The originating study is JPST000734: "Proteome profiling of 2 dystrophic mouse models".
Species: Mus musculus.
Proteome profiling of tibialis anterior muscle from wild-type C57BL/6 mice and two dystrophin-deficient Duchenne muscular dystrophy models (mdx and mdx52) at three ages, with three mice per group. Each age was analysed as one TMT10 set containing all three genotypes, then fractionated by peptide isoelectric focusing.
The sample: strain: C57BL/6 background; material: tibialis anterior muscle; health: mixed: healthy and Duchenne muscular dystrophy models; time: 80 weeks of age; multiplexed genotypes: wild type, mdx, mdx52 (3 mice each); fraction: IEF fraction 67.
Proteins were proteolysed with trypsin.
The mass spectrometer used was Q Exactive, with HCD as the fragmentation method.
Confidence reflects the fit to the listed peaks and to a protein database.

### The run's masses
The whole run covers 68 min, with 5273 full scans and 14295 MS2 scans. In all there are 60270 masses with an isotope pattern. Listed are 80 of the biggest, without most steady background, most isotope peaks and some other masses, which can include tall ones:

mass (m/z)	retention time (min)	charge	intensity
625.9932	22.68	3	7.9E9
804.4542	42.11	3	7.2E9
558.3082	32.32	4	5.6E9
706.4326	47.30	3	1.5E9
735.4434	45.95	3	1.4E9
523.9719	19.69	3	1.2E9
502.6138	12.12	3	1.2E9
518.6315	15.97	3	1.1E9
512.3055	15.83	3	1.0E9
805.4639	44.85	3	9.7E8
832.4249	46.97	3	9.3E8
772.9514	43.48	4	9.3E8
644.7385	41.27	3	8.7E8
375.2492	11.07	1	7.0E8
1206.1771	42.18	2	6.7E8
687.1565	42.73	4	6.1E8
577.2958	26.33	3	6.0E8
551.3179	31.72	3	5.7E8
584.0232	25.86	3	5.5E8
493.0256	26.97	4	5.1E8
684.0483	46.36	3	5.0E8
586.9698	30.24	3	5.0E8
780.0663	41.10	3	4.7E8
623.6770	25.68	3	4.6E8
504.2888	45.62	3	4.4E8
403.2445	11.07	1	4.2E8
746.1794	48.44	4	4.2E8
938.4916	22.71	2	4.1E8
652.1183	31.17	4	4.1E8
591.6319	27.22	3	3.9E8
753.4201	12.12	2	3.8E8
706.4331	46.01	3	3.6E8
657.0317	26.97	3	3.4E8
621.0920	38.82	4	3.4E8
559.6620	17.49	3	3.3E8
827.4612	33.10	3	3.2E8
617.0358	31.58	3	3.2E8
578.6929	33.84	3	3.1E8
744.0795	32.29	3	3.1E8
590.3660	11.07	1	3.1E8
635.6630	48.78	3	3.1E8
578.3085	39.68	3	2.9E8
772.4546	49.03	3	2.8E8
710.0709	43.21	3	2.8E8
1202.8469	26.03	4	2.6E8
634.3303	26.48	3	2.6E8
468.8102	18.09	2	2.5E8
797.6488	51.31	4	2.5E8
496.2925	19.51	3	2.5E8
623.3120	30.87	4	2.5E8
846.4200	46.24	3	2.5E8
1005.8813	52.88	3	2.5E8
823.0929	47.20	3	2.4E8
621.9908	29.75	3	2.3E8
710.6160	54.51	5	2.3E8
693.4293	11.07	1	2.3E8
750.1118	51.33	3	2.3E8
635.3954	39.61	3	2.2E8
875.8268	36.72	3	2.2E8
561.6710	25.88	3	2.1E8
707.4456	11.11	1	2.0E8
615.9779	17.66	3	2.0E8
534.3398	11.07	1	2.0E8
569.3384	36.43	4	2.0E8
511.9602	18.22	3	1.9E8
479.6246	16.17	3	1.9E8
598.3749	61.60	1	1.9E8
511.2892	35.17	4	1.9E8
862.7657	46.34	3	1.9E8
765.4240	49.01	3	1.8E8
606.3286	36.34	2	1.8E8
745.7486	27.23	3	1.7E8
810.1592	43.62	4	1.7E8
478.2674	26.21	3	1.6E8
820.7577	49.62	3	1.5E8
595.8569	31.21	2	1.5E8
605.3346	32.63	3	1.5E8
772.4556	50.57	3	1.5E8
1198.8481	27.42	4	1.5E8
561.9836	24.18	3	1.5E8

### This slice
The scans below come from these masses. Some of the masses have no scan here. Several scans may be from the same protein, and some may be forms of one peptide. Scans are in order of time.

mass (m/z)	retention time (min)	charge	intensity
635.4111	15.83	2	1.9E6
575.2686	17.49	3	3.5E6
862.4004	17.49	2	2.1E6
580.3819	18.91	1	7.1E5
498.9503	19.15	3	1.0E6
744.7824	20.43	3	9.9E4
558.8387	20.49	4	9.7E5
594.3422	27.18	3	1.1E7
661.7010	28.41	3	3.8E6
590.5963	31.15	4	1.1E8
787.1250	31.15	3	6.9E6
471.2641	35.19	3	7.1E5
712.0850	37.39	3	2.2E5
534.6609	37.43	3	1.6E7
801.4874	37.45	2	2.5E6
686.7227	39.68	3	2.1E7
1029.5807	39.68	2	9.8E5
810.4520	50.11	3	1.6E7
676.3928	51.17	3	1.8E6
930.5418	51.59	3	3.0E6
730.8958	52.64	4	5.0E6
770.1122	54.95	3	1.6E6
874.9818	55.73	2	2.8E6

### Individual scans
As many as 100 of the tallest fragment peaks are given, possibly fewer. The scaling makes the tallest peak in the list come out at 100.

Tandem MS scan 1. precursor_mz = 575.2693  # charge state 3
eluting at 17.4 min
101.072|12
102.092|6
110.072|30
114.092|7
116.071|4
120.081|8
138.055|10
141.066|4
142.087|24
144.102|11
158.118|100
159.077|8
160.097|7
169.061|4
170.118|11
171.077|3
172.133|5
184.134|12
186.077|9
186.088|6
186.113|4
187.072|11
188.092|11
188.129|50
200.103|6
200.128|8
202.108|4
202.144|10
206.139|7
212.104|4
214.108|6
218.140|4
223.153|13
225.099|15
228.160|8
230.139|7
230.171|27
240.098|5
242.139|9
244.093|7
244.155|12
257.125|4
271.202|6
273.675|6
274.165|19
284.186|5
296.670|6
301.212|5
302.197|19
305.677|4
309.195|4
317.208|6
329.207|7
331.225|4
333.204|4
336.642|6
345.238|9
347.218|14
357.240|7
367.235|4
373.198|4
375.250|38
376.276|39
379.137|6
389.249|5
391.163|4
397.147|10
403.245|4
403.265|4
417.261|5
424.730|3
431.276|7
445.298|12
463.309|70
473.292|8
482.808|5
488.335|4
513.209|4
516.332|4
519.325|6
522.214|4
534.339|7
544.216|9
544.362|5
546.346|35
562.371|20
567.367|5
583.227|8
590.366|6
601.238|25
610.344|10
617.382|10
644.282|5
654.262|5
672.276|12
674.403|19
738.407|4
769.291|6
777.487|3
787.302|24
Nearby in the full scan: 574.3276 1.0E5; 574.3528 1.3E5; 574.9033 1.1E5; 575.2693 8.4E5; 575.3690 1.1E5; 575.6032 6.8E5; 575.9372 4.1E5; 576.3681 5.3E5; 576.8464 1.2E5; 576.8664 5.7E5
Fragment matches: [(101.07, "imm. Q"), (110.07, "imm. H"), (120.08, "imm. F"), (223.15, "y(2)-H2O 2+"), (225.10, "b(2)"), (230.17, "tag ion"), (244.09, "internal GAD"), (257.13, "internal AQG"), (273.68, "y(3)-CH4SO 2+"), (296.67, "y(3)-H2O 2+"), (305.68, "y(3) 2+"), (336.64, "b(7) 2+"), (376.28, "y(1)"), (379.14, "b(4)-H2O"), (391.16, "internal DFGA"), (397.15, "b(4)"), (424.73, "y(6)-H2O 2+"), (445.30, "y(2)-H2O"), (463.31, "y(2)"), (513.21, "b(11)-H2O 2+"), (522.21, "b(11) 2+"), (544.22, "b(5)"), (546.35, "y(3)-CH4SO"), (583.23, "b(6)-H2O"), (601.24, "b(6)"), (610.34, "y(3)"), (617.38, "y(4)-CH4SO"), (644.28, "a(7)"), (654.26, "b(7)-H2O"), (672.28, "b(7)"), (674.40, "y(5)-CH4SO"), (738.41, "y(5)"), (769.29, "b(8)-H2O"), (787.30, "b(8)")]
Best hit: HSGDFGADAQGAM(+15.99)SK(+229.16), secure
Protein: Myoglobin (Mb, P04247)

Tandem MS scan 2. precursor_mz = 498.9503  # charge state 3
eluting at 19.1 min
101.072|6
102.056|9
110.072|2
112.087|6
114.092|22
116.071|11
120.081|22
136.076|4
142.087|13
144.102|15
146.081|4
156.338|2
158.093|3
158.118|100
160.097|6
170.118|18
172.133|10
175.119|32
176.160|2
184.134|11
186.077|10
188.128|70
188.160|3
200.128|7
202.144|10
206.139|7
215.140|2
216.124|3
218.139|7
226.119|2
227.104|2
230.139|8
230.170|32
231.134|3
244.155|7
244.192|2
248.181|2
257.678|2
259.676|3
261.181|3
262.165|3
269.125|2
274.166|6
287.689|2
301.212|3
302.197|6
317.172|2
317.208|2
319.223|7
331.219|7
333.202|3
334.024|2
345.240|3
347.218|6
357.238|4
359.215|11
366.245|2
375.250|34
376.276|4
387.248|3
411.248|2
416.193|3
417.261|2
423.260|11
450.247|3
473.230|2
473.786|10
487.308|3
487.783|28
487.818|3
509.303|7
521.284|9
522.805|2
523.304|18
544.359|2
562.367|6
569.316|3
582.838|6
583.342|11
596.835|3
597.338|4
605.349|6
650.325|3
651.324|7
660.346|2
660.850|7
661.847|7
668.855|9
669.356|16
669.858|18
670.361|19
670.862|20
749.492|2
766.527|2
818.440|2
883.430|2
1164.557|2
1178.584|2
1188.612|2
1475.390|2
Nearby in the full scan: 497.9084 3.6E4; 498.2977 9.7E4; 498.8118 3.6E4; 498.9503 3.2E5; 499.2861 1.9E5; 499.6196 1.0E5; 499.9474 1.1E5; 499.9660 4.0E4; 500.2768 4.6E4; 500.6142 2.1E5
Fragment matches: [(101.07, "imm. Q"), (102.06, "imm. E"), (112.09, "imm. R-NH3"), (120.08, "imm. F"), (158.09, "y(1)-NH3"), (175.12, "y(1)"), (230.17, "tag ion"), (331.22, "a(1)"), (359.22, "b(1)"), (423.26, "b(3) 2+"), (450.25, "y(3)"), (487.78, "b(4) 2+"), (521.28, "y(4)"), (523.30, "b(5) 2+"), (596.84, "b(6) 2+"), (597.34, "b(6) 2+ M+1"), (650.33, "y(5)")]
Best hit: (+229.16)-EK(+229.16)EEAFQR, secure
Protein: Formin-like protein 3 (Fmnl3, Q6ZPF4)

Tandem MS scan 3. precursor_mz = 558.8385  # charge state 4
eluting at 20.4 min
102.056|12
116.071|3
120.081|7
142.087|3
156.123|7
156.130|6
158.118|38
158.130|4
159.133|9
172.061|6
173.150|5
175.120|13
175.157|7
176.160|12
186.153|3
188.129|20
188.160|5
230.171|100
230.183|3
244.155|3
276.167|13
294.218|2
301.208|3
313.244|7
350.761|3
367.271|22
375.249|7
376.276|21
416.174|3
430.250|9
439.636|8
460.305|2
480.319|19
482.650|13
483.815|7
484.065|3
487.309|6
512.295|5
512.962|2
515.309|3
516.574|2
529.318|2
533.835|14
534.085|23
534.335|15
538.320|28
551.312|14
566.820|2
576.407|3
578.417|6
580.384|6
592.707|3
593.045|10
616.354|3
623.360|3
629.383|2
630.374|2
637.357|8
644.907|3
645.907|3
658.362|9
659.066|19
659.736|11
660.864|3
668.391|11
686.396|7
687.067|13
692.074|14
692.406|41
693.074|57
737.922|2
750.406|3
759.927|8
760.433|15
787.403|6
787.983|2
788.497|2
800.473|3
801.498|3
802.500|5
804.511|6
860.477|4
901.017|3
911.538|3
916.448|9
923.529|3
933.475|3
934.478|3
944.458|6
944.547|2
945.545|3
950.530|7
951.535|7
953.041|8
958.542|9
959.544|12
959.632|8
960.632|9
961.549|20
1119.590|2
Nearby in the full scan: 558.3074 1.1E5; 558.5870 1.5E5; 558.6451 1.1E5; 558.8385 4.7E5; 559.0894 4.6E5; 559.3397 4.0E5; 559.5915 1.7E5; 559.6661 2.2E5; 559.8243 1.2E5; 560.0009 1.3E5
Fragment matches: [(102.06, "imm. E"), (230.17, "tag ion"), (301.21, "b(1)"), (367.27, "y(2) 2+"), (376.28, "y(1)"), (430.25, "b(2)"), (439.64, "y(5) 3+"), (480.32, "y(4) 2+"), (482.65, "y(6) 3+"), (637.36, "b(6) 2+"), (658.36, "b(3)"), (750.41, "b(8) 2+"), (787.40, "b(4)"), (916.45, "b(5)"), (959.63, "y(4)"), (960.63, "y(4) M+1")]
Best hit: (+229.16)-AEK(+100.02)EEK(+229.16)PEK(+229.16)K(+229.16), probable
Protein: Triadin (Trdn, E9Q9K5)

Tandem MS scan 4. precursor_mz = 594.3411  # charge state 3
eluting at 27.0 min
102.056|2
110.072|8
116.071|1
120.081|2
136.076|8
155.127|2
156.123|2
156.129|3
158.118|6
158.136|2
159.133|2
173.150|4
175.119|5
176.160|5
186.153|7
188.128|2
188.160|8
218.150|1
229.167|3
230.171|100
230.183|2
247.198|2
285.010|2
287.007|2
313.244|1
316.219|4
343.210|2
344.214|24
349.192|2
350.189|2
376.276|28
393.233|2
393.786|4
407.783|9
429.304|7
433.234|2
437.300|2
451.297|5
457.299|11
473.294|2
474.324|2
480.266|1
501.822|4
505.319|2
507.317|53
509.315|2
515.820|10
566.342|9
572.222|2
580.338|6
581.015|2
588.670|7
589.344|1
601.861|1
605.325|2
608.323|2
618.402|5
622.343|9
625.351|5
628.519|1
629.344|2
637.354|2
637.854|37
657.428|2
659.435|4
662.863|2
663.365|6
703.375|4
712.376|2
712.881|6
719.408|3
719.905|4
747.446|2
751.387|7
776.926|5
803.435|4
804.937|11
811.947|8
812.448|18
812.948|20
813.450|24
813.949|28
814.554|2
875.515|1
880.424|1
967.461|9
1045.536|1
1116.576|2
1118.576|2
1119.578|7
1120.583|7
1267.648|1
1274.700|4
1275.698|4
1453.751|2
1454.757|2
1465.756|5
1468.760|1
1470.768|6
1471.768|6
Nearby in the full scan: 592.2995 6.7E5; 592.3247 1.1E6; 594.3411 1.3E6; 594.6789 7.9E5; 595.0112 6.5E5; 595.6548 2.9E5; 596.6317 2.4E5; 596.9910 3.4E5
Fragment matches: [(102.06, "imm. E"), (230.17, "tag ion"), (316.22, "a(1)"), (344.21, "b(1)"), (376.28, "y(1)"), (407.78, "b(3) 2+"), (429.30, "a(2)"), (451.30, "b(4) 2+"), (457.30, "b(2)"), (507.32, "y(2)"), (515.82, "b(5) 2+"), (580.34, "b(6) 2+"), (588.67, "p-NH3 3+"), (622.34, "y(3)"), (629.34, "b(7)-NH3 2+"), (637.85, "b(7) 2+"), (662.86, "y(7) 2+"), (703.38, "b(8) 2+"), (719.41, "y(8) 2+"), (719.91, "y(8) 2+ M+1"), (751.39, "y(4)"), (814.55, "b(3)"), (880.42, "y(5)"), (967.46, "y(6)"), (1274.70, "b(7)"), (1275.70, "b(7) M+1")]
Best hit: (+229.16)-NLK(+229.16)SEEDMK(+229.16), secure
Protein: Myoglobin (Mb, P04247)

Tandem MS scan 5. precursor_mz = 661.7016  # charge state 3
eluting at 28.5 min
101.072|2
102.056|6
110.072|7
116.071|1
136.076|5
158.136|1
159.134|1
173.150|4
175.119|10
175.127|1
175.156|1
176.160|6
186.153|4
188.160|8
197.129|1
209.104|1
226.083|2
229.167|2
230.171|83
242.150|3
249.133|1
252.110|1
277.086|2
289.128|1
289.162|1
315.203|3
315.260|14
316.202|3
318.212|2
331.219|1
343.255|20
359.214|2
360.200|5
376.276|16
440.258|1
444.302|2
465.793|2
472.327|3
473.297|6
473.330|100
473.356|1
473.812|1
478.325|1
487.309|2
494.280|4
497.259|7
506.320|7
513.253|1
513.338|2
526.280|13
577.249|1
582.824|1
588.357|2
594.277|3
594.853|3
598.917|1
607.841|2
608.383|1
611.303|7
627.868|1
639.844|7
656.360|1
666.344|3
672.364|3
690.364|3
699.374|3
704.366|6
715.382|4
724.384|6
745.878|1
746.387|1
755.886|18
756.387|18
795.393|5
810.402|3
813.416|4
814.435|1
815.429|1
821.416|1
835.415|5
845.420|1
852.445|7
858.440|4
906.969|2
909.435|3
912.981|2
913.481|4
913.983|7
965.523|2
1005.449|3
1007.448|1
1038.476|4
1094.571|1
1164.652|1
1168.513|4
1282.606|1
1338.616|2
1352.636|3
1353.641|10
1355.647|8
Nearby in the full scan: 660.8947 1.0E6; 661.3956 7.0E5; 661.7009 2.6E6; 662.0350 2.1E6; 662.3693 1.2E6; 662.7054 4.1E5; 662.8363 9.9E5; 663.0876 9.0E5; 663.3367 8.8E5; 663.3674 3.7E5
Fragment matches: [(102.06, "imm. E"), (136.08, "imm. Y"), (230.17, "tag ion"), (315.26, "a(1)"), (343.26, "b(1)"), (376.28, "y(1)"), (473.33, "y(2)"), (478.33, "a(2)"), (506.32, "b(2)"), (588.36, "y(3)"), (594.85, "y(6) 2+"), (666.34, "b(3)"), (755.89, "b(8) 2+"), (756.39, "b(8) 2+ M+1"), (795.39, "b(4)"), (909.44, "b(5)"), (1038.48, "b(6)")]
Best hit: (+229.16)-LYC(+57.02)ENEK(+229.16)DPK(+229.16), secure
Protein: Isoleucine--tRNA ligase, mitochondrial (Iars2, Q8BIJ6)

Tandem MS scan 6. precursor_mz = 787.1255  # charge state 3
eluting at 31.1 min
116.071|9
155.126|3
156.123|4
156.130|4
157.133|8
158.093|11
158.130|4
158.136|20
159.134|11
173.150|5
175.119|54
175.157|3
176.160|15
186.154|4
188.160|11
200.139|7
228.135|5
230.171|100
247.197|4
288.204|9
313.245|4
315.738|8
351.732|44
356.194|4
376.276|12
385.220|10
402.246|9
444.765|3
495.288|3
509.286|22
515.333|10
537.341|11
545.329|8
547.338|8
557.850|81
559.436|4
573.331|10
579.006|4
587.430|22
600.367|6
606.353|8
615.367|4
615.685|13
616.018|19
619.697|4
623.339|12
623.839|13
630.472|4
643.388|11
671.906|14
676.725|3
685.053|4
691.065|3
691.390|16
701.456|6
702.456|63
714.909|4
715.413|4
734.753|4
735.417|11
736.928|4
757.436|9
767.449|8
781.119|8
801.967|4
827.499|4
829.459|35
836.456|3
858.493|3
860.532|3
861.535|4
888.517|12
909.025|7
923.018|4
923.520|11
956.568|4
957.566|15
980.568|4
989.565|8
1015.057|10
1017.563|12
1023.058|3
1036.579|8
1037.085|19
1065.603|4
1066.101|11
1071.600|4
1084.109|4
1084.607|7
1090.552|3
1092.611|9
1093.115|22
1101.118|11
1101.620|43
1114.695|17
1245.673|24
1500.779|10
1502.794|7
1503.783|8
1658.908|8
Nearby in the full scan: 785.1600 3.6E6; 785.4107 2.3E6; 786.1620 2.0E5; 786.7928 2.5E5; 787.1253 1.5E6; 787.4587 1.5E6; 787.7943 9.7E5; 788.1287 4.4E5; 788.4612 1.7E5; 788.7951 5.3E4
Fragment matches: [(158.09, "y(1)-NH3"), (175.12, "y(1)"), (200.14, "internal IN-CO"), (228.14, "internal IN"), (230.17, "tag ion"), (288.20, "y(2)"), (351.73, "b(2) 2+"), (356.19, "internal NQI"), (385.22, "y(3)-NH3"), (402.25, "y(3)"), (444.77, "b(4) 2+"), (509.29, "b(5) 2+"), (515.33, "y(4)"), (557.85, "y(7) 2+"), (559.44, "a(1)"), (587.43, "b(1)"), (600.37, "internal K(+229.16)NQ"), (606.35, "y(8)-H2O 2+"), (615.37, "y(8) 2+"), (623.34, "b(7) 2+"), (623.84, "b(7) 2+ M+1"), (643.39, "y(5)"), (671.91, "y(9) 2+"), (702.46, "b(2)"), (757.44, "y(6)"), (781.12, "p-H2O 3+"), (801.97, "b(8) 2+"), (829.46, "y(12) 2+"), (888.52, "b(4)"), (923.02, "b(10) 2+"), (989.57, "a(5)"), (1017.56, "b(5)"), (1036.58, "b(12) 2+"), (1037.09, "b(12) 2+ M+1"), (1084.11, "b(13)-H2O 2+"), (1084.61, "b(13)-NH3 2+"), (1093.12, "b(13) 2+"), (1114.70, "y(7)"), (1245.67, "b(7)")]
Best hit: (+229.16)-K(+229.16)DGEEIDK(+229.16)NQINIR, secure
Protein: Myosin-binding protein C, slow-type (Mybpc1, Q6P6L5)

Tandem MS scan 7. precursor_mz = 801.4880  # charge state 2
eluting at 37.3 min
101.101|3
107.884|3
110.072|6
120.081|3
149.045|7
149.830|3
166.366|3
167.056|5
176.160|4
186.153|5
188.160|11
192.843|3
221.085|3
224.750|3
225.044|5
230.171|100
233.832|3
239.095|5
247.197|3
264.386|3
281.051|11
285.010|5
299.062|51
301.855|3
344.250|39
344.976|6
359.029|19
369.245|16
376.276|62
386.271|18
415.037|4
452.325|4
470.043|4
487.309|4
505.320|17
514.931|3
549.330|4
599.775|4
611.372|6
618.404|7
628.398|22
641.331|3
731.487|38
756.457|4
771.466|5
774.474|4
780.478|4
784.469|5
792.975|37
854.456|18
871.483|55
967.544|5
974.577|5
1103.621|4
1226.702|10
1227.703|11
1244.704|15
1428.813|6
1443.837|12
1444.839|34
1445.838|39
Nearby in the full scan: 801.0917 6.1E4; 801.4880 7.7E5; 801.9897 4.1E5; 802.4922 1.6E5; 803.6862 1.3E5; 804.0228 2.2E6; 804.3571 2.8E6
Fragment matches: [(230.17, "tag ion"), (376.28, "y(1)"), (386.27, "b(1)"), (487.31, "y(2)-H2O"), (505.32, "y(2)"), (549.33, "b(7) 2+"), (611.37, "b(3)-NH3"), (618.40, "y(3)"), (628.40, "b(3)"), (731.49, "y(4)"), (756.46, "b(4)"), (792.98, "p-NH3 2+"), (854.46, "b(5)-NH3"), (871.48, "b(5)"), (967.54, "b(6)-NH3"), (974.58, "y(6)"), (1103.62, "y(7)"), (1226.70, "b(8)"), (1227.70, "b(8) M+1")]
Best hit: (+229.16)-RIEQDLLEK(+229.16), secure
Protein: Nexilin (Nexn, Q7TPW1)

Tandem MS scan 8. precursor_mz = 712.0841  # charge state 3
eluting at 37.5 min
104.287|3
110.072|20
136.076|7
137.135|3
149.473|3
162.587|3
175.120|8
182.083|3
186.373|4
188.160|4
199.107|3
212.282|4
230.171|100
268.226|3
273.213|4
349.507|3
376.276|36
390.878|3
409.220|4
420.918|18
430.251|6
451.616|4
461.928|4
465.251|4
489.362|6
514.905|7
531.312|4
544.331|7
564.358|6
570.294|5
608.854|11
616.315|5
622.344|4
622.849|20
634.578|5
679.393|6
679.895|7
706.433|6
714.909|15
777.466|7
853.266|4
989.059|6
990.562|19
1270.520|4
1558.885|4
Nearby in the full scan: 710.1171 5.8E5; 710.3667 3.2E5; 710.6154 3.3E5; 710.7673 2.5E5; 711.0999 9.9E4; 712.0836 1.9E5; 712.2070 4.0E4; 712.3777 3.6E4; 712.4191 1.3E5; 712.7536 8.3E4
Fragment matches: [(230.17, "tag ion"), (273.21, "a(1)"), (376.28, "y(1)"), (430.25, "b(2)"), (564.36, "y(3)"), (622.85, "b(7) 2+"), (679.39, "b(8) 2+"), (679.90, "b(8) 2+ M+1"), (706.43, "y(5)"), (714.91, "b(9) 2+"), (777.47, "y(6)")]
Best hit: (+229.16)-AEQAK(+229.16)EEIAAASTK(+229.16), probable
Protein: Triadin (Trdn, E9Q9K5)

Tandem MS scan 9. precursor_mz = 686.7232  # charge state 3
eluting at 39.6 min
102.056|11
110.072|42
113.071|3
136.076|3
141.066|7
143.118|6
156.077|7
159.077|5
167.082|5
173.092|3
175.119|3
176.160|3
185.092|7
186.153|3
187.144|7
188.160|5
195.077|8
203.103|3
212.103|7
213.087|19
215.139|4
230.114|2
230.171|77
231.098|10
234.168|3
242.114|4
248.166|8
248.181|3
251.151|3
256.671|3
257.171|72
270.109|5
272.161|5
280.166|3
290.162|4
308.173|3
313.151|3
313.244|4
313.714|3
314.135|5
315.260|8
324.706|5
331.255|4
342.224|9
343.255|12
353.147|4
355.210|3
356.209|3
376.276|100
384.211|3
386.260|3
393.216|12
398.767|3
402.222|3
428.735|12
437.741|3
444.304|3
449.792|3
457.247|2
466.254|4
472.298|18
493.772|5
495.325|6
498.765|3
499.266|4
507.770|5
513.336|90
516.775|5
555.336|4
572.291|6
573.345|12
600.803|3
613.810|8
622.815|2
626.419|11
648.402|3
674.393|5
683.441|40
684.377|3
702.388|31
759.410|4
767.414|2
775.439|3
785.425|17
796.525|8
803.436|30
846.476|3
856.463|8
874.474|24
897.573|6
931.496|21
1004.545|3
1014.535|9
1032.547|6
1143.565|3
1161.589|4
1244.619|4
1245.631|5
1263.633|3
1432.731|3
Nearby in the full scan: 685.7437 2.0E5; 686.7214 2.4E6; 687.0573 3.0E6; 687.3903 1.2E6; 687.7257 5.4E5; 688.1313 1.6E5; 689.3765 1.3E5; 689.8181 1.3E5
Fragment matches: [(102.06, "imm. E"), (110.07, "imm. H"), (141.07, "internal GT-H2O"), (159.08, "internal GT"), (173.09, "internal TA"), (187.14, "internal TL-CO"), (203.10, "internal ET-CO"), (212.10, "internal TAG-H2O"), (213.09, "internal ET-H2O"), (215.14, "internal TL"), (230.11, "internal TAG"), (230.17, "tag ion"), (231.10, "internal ET"), (251.15, "internal IH"), (257.17, "y(2) 2+"), (272.16, "internal TLG"), (308.17, "internal GIH"), (313.71, "y(3) 2+"), (315.26, "a(1)"), (342.22, "y(4) 2+"), (343.26, "b(1)"), (376.28, "y(1)"), (398.77, "y(5) 2+"), (444.30, "a(2)"), (472.30, "b(2)"), (495.33, "y(2)-H2O"), (513.34, "y(2)"), (555.34, "b(3)-H2O"), (573.35, "b(3)"), (626.42, "y(3)"), (674.39, "a(4)"), (683.44, "y(4)"), (684.38, "b(4)-H2O"), (702.39, "b(4)"), (775.44, "a(5)"), (785.43, "b(5)-H2O"), (796.53, "y(5)"), (803.44, "b(5)"), (846.48, "a(6)"), (856.46, "b(6)-H2O"), (874.47, "b(6)"), (897.57, "y(6)"), (931.50, "b(7)"), (1004.55, "a(8)"), (1014.54, "b(8)-H2O"), (1032.55, "b(8)"), (1143.57, "b(9)-H2O"), (1161.59, "b(9)"), (1244.62, "b(10)-H2O"), (1245.63, "b(10)-H2O M+1"), (1432.73, "b(12)")]
Best hit: (+229.16)-IETETAGTETLGIHK(+229.16), secure
Protein: EH domain-binding protein 1-like protein 1 (Ehbp1l1, Q99MS7)

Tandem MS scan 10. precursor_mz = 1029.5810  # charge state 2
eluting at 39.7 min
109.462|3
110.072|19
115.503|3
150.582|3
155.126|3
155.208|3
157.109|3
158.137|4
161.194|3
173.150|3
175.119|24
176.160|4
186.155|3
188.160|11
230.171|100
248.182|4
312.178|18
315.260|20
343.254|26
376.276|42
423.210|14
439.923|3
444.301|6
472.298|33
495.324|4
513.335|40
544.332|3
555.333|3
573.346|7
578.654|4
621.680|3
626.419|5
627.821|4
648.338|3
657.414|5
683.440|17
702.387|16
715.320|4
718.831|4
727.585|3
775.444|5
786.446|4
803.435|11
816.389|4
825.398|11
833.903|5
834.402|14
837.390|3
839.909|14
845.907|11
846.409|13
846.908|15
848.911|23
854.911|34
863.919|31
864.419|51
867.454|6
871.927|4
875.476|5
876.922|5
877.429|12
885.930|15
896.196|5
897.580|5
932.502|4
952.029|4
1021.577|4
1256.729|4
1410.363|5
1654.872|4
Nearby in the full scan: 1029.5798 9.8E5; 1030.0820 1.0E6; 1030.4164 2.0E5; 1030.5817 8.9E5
Same neutral mass as scan 9, in a different charge state and at about the same time. Recurring here: that scan's b(3), b(4), b(5), y(1), y(2), y(3), y(4) and y(6).
Fragment matches: [(110.07, "imm. H"), (230.17, "tag ion"), (315.26, "a(1)"), (343.25, "b(1)"), (376.28, "y(1)"), (444.30, "a(2)"), (472.30, "b(2)"), (495.32, "y(2)-H2O"), (513.34, "y(2)"), (555.33, "b(3)-H2O"), (573.35, "b(3)"), (626.42, "y(3)"), (683.44, "y(4)"), (702.39, "b(4)"), (775.44, "a(5)"), (803.44, "b(5)"), (897.58, "y(6)")]
Best hit: (+229.16)-IETETAGTETLGIHK(+229.16), secure
Protein: EH domain-binding protein 1-like protein 1 (Ehbp1l1, Q99MS7)

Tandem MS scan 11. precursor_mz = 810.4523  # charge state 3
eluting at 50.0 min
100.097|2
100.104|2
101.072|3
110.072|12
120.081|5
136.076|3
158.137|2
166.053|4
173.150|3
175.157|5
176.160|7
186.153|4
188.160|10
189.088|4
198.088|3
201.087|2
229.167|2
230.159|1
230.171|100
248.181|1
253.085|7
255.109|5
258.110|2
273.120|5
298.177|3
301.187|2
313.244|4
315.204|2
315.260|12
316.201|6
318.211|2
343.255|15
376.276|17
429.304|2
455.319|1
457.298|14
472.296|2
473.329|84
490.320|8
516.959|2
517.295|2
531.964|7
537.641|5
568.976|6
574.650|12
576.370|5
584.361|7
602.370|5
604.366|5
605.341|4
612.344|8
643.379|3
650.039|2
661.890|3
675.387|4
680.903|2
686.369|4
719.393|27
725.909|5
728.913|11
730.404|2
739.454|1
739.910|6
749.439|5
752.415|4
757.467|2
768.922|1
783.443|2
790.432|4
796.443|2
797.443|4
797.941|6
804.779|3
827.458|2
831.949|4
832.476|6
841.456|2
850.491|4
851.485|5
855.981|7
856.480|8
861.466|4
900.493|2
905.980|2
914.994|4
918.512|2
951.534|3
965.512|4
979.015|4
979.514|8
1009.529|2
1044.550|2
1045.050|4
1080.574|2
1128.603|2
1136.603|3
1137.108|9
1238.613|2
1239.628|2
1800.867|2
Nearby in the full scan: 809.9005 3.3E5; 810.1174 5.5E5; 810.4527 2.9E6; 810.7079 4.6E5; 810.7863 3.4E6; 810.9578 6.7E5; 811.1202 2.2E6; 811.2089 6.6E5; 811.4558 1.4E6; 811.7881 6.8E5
Fragment matches: [(120.08, "imm. F"), (230.17, "tag ion"), (315.26, "a(1)"), (343.26, "b(1)"), (376.28, "y(1)"), (429.30, "a(2)"), (455.32, "y(2)-H2O"), (457.30, "b(2)"), (473.33, "y(2)"), (576.37, "a(3)"), (584.36, "y(3)-H2O"), (602.37, "y(3)"), (604.37, "b(3)"), (675.39, "b(7) 2+"), (719.39, "b(4)"), (739.91, "b(8) 2+"), (749.44, "y(4)"), (790.43, "b(9) 2+"), (804.78, "p-NH3 3+"), (831.95, "b(10)-H2O 2+"), (832.48, "b(5)"), (850.49, "y(5)"), (855.98, "y(10) 2+"), (856.48, "y(10) 2+ M+1"), (905.98, "b(11)-NH3 2+"), (951.53, "y(6)"), (979.02, "b(12) 2+"), (979.51, "b(12) 2+ M+1"), (1080.57, "y(7)")]
Best hit: (+229.16)-LNFDLC(+57.02)K(+229.16)ETTFEPK(+229.16), secure
Protein: Myosin-binding protein C, slow-type (Mybpc1, Q6P6L5)

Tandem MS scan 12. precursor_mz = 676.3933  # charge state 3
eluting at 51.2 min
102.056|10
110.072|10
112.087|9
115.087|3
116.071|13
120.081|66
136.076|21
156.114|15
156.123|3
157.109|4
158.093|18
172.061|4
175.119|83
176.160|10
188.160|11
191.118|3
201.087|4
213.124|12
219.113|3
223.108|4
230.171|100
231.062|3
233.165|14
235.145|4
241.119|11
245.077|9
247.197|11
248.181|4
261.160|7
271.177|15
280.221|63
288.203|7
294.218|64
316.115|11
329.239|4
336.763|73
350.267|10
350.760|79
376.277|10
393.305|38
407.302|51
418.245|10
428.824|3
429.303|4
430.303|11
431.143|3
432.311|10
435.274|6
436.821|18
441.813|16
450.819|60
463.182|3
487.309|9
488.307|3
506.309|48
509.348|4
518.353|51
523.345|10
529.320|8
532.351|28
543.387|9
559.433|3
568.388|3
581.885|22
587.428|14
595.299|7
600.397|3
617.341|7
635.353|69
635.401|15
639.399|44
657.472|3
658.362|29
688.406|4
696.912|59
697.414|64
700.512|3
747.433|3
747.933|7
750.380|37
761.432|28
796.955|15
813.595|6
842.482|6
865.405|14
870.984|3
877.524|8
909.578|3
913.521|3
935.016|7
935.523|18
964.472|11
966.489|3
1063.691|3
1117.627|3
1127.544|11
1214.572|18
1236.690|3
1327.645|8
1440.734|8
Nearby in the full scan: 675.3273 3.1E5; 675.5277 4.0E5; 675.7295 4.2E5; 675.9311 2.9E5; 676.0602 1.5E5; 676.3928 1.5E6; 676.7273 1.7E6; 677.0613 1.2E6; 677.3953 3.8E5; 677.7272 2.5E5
Fragment matches: [(102.06, "imm. E"), (112.09, "imm. R-NH3"), (120.08, "imm. F"), (136.08, "imm. Y"), (157.11, "y(1)-H2O"), (158.09, "y(1)-NH3"), (175.12, "y(1)"), (191.12, "internal AF-CO"), (201.09, "internal EA"), (219.11, "internal AF"), (230.17, "tag ion"), (231.06, "internal DD"), (233.17, "internal FI-CO"), (245.08, "internal DE"), (261.16, "internal FI"), (271.18, "y(2)-NH3"), (288.20, "y(2)"), (294.22, "b(1) 2+"), (316.12, "internal DEA"), (350.76, "b(2) 2+"), (407.30, "b(3) 2+"), (418.25, "y(3)-NH3"), (431.14, "internal DDEA"), (435.27, "y(3)"), (441.81, "b(4)-H2O 2+"), (450.82, "b(4) 2+"), (463.18, "internal DEAF"), (506.31, "y(4)"), (523.35, "b(5)-H2O 2+"), (532.35, "b(5) 2+"), (559.43, "a(1)"), (581.89, "b(6) 2+"), (587.43, "b(1)"), (617.34, "y(5)-H2O"), (635.35, "y(5)"), (639.40, "b(7) 2+"), (696.91, "b(8) 2+"), (697.41, "b(8) 2+ M+1"), (700.51, "b(2)"), (750.38, "y(6)"), (761.43, "b(9) 2+"), (796.96, "b(10) 2+"), (813.60, "b(3)"), (865.41, "y(7)"), (964.47, "y(8)"), (1063.69, "b(5)"), (1127.54, "y(9)"), (1214.57, "y(10)"), (1327.65, "y(11)"), (1440.73, "y(12)")]
Best hit: (+229.16)-K(+229.16)LLSYVDDEAFIR, secure
Protein: Glycogen phosphorylase, muscle form (Pygm, Q9WUB3)

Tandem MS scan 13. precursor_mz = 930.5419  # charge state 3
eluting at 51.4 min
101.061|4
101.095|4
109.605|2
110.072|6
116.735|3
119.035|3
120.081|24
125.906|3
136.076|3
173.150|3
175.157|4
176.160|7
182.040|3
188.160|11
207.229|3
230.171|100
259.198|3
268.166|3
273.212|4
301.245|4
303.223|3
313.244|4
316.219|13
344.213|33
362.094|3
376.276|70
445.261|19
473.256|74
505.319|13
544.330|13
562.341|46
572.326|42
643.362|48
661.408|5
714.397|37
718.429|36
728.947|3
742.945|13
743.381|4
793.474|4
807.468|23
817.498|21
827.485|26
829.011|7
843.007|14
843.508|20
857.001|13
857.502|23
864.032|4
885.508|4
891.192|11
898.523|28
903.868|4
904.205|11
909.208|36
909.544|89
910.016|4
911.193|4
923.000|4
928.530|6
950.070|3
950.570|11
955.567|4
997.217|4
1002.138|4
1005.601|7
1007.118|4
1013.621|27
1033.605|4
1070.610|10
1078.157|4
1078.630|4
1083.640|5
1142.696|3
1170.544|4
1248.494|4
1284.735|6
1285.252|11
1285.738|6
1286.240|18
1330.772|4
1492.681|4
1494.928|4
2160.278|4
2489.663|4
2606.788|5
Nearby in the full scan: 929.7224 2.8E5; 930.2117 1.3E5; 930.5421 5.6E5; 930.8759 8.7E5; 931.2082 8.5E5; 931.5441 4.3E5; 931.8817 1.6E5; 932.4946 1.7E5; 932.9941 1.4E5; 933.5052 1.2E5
Fragment matches: [(230.17, "tag ion"), (316.22, "a(1)"), (344.21, "b(1)"), (376.28, "y(1)"), (445.26, "a(2)"), (473.26, "b(2)"), (505.32, "y(2)"), (544.33, "a(3)"), (562.34, "y(3)"), (572.33, "b(3)"), (643.36, "b(4)"), (661.41, "y(4)"), (714.40, "b(5)"), (718.43, "y(5)"), (742.95, "b(11) 2+"), (807.47, "b(12) 2+"), (817.50, "y(6)"), (827.49, "b(6)"), (857.00, "b(13) 2+"), (857.50, "b(13) 2+ M+1"), (909.21, "p-CH4SO 3+"), (909.54, "p-CH4SO 3+ M+1"), (928.53, "b(7)"), (1013.62, "y(8)-CH4SO"), (1070.61, "b(9)")]
Best hit: (+229.16)-NEVAALTAAGK(+229.16)EVM(+15.99)IVGVGEK(+229.16), secure
Protein: ATP synthase F(1) complex subunit gamma, mitochondrial (Atp5f1c, Q91VR2)

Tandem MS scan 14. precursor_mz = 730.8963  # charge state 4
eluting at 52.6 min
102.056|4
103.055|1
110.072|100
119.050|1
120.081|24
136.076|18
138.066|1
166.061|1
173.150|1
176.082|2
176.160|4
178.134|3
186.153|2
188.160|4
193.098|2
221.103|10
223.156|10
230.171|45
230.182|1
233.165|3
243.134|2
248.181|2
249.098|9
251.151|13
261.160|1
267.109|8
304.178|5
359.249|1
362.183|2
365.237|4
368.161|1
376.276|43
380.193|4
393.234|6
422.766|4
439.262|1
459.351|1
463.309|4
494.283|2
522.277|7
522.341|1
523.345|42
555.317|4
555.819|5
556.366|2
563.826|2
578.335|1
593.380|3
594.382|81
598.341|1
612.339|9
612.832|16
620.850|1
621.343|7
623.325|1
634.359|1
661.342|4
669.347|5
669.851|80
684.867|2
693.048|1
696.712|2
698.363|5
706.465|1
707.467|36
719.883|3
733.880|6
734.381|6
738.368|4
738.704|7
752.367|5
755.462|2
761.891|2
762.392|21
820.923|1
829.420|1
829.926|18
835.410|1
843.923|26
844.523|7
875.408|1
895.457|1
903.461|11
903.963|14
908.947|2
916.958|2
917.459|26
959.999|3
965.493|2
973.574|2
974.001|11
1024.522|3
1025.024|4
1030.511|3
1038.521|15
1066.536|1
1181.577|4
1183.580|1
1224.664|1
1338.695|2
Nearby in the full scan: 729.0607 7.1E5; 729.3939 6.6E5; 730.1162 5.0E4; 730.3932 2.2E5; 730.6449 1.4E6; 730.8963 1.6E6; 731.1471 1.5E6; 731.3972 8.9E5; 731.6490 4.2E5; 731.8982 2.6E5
Fragment matches: [(102.06, "imm. E"), (110.07, "imm. H"), (120.08, "imm. F"), (136.08, "imm. Y"), (223.16, "internal HL-CO"), (230.17, "tag ion"), (233.17, "internal FL-CO"), (243.13, "internal LE"), (249.10, "internal EH-H2O"), (251.15, "internal HL"), (261.16, "internal FL"), (267.11, "internal EH"), (359.25, "y(1)-NH3"), (362.18, "internal LEH-H2O"), (365.24, "a(1)"), (368.16, "internal GYF"), (376.28, "y(1)"), (380.19, "internal LEH"), (393.23, "b(1)"), (422.77, "y(5) 2+"), (494.28, "a(2)"), (522.28, "b(2)"), (523.35, "y(2)"), (555.32, "b(5) 2+"), (555.82, "b(5) 2+ M+1"), (594.38, "y(3)"), (612.34, "b(6) 2+"), (623.33, "b(3)"), (661.34, "b(7)-NH3 2+"), (669.85, "b(7) 2+"), (698.36, "b(8) 2+"), (707.47, "y(4)"), (733.88, "b(9) 2+"), (734.38, "b(9) 2+ M+1"), (738.37, "b(15) 3+"), (738.70, "b(15) 3+ M+1"), (752.37, "b(4)"), (762.39, "b(10) 2+"), (835.41, "b(11)-NH3 2+"), (843.92, "b(11) 2+"), (844.52, "y(5)"), (908.95, "b(12)-NH3 2+"), (917.46, "b(12) 2+"), (965.49, "b(13)-NH3 2+"), (973.57, "y(6)"), (974.00, "b(13) 2+"), (1038.52, "b(14) 2+"), (1338.70, "b(7)")]
Best hit: (+229.16)-YETEK(+229.16)NN(+0.98)GAGYFLEHLAFK(+229.16) isolated at M+1, favoured or (+229.16)-YETEK(+229.16)N(+0.98)NGAGYFLEHLAFK(+229.16) isolated at M+1, outside chance
Protein: Cytochrome b-c1 complex subunit 1, mitochondrial (Uqcrc1, Q9CZ13)

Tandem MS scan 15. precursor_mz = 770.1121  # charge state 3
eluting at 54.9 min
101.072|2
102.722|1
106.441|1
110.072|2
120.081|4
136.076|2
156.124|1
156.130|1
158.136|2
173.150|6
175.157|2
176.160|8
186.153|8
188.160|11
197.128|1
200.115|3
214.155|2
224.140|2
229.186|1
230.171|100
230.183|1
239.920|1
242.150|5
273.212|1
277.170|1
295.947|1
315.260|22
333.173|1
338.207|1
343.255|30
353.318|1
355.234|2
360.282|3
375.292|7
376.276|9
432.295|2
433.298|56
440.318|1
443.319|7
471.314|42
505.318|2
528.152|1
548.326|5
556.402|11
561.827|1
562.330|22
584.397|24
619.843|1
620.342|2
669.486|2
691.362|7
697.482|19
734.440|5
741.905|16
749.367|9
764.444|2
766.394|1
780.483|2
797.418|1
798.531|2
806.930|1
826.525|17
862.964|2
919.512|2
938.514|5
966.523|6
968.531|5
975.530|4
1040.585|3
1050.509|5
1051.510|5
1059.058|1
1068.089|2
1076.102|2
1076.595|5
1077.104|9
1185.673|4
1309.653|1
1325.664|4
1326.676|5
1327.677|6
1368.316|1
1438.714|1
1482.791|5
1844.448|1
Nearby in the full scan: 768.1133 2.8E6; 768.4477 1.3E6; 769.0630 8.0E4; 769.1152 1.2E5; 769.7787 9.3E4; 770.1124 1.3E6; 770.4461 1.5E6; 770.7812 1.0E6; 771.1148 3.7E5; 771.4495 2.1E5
Fragment matches: [(101.07, "imm. Q"), (120.08, "imm. F"), (214.16, "internal QL-CO"), (230.17, "tag ion"), (242.15, "internal QL"), (315.26, "a(1)"), (343.26, "b(1)"), (355.23, "internal QLL"), (376.28, "y(1)"), (433.30, "y(2)"), (443.32, "a(2)"), (471.31, "b(2)"), (548.33, "y(3)"), (556.40, "a(3)"), (562.33, "y(5) 2+"), (584.40, "b(3)"), (619.84, "y(6) 2+"), (620.34, "y(6) 2+ M+1"), (669.49, "a(4)"), (691.36, "internal DK(+229.16)W(+31.99)"), (697.48, "b(4)"), (741.91, "y(8) 2+"), (749.37, "y(4)-NH3"), (766.39, "y(4)"), (797.42, "y(9)-H2O 2+"), (798.53, "a(5)"), (826.53, "b(5)"), (862.96, "y(10) 2+"), (919.51, "y(11) 2+"), (938.51, "b(11) 2+"), (1050.51, "internal PFDK(+229.16)W(+31.99)D"), (1051.51, "internal PFDK(+229.16)W(+31.99)D M+1"), (1185.67, "b(8)"), (1482.79, "y(8)")]
Best hit: (+229.16)-LQLLEPFDK(+229.16)W(+31.99)DGK(+229.16), probable
Protein: Aconitate hydratase, mitochondrial (Aco2, Q99KI0)

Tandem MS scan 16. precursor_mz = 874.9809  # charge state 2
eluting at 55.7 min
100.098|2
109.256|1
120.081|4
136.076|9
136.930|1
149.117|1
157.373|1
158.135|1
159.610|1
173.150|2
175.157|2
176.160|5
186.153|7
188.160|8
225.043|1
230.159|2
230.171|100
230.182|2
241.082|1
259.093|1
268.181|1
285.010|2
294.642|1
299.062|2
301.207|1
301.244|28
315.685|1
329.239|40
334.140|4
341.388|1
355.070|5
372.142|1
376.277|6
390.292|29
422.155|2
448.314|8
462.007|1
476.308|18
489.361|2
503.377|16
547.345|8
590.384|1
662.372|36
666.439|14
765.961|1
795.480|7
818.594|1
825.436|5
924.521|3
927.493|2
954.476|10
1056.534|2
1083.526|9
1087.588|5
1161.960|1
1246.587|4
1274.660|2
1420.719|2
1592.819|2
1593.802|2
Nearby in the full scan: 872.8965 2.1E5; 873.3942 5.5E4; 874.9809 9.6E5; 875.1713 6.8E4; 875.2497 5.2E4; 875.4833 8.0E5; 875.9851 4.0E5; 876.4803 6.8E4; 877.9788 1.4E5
Fragment matches: nothing assigned
Best hit: no confident match

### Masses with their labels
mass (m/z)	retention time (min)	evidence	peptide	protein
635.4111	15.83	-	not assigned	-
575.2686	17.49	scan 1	HSGDFGADAQGAM(+15.99)SK(+229.16)	Mb
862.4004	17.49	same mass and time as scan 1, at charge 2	HSGDFGADAQGAM(+15.99)SK(+229.16)	Mb
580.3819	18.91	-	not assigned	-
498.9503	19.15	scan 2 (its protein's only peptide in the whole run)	(+229.16)-EK(+229.16)EEAFQR	Fmnl3 (rests on one peptide)
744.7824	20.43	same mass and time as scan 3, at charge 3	(+229.16)-AEK(+100.02)EEK(+229.16)PEK(+229.16)K(+229.16)	Trdn
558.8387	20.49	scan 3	(+229.16)-AEK(+100.02)EEK(+229.16)PEK(+229.16)K(+229.16)	Trdn
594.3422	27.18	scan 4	(+229.16)-NLK(+229.16)SEEDMK(+229.16)	Mb
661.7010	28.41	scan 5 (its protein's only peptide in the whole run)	(+229.16)-LYC(+57.02)ENEK(+229.16)DPK(+229.16)	Iars2 (rests on one peptide)
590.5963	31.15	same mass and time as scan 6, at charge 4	(+229.16)-K(+229.16)DGEEIDK(+229.16)NQINIR	Mybpc1
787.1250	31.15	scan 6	(+229.16)-K(+229.16)DGEEIDK(+229.16)NQINIR	Mybpc1
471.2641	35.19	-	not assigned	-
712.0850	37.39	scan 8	(+229.16)-AEQAK(+229.16)EEIAAASTK(+229.16)	Trdn
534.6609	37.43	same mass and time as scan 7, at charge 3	(+229.16)-RIEQDLLEK(+229.16)	Nexn
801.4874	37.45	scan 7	(+229.16)-RIEQDLLEK(+229.16)	Nexn
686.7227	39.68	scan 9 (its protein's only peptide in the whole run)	(+229.16)-IETETAGTETLGIHK(+229.16)	Ehbp1l1 (rests on one peptide)
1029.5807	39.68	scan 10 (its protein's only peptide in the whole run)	(+229.16)-IETETAGTETLGIHK(+229.16)	Ehbp1l1 (rests on one peptide)
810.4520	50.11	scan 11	(+229.16)-LNFDLC(+57.02)K(+229.16)ETTFEPK(+229.16)	Mybpc1
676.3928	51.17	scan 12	(+229.16)-K(+229.16)LLSYVDDEAFIR	Pygm
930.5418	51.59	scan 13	(+229.16)-NEVAALTAAGK(+229.16)EVM(+15.99)IVGVGEK(+229.16)	Atp5f1c
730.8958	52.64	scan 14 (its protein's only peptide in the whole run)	(+229.16)-YETEK(+229.16)NN(+0.98)GAGYFLEHLAFK(+229.16) isolated at M+1 (uncertain)	Uqcrc1 (rests on one peptide)
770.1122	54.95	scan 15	(+229.16)-LQLLEPFDK(+229.16)W(+31.99)DGK(+229.16)	Aco2
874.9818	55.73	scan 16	not assigned	-

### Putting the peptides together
- Scans 1 and 4: 2 peptides of Myoglobin (Mb, P04247). These scans cover residues 49-57 and 120-134 of its 154 residues.
- Scans 3 and 8: 2 peptides of Triadin (Trdn, E9Q9K5). These scans cover residues 149-158 and 420-433 of its 693 residues.
- Scans 6 and 11: 2 peptides of Myosin-binding protein C, slow-type (Mybpc1, Q6P6L5). These scans cover residues 670-683 and 858-871 of its 1124 residues.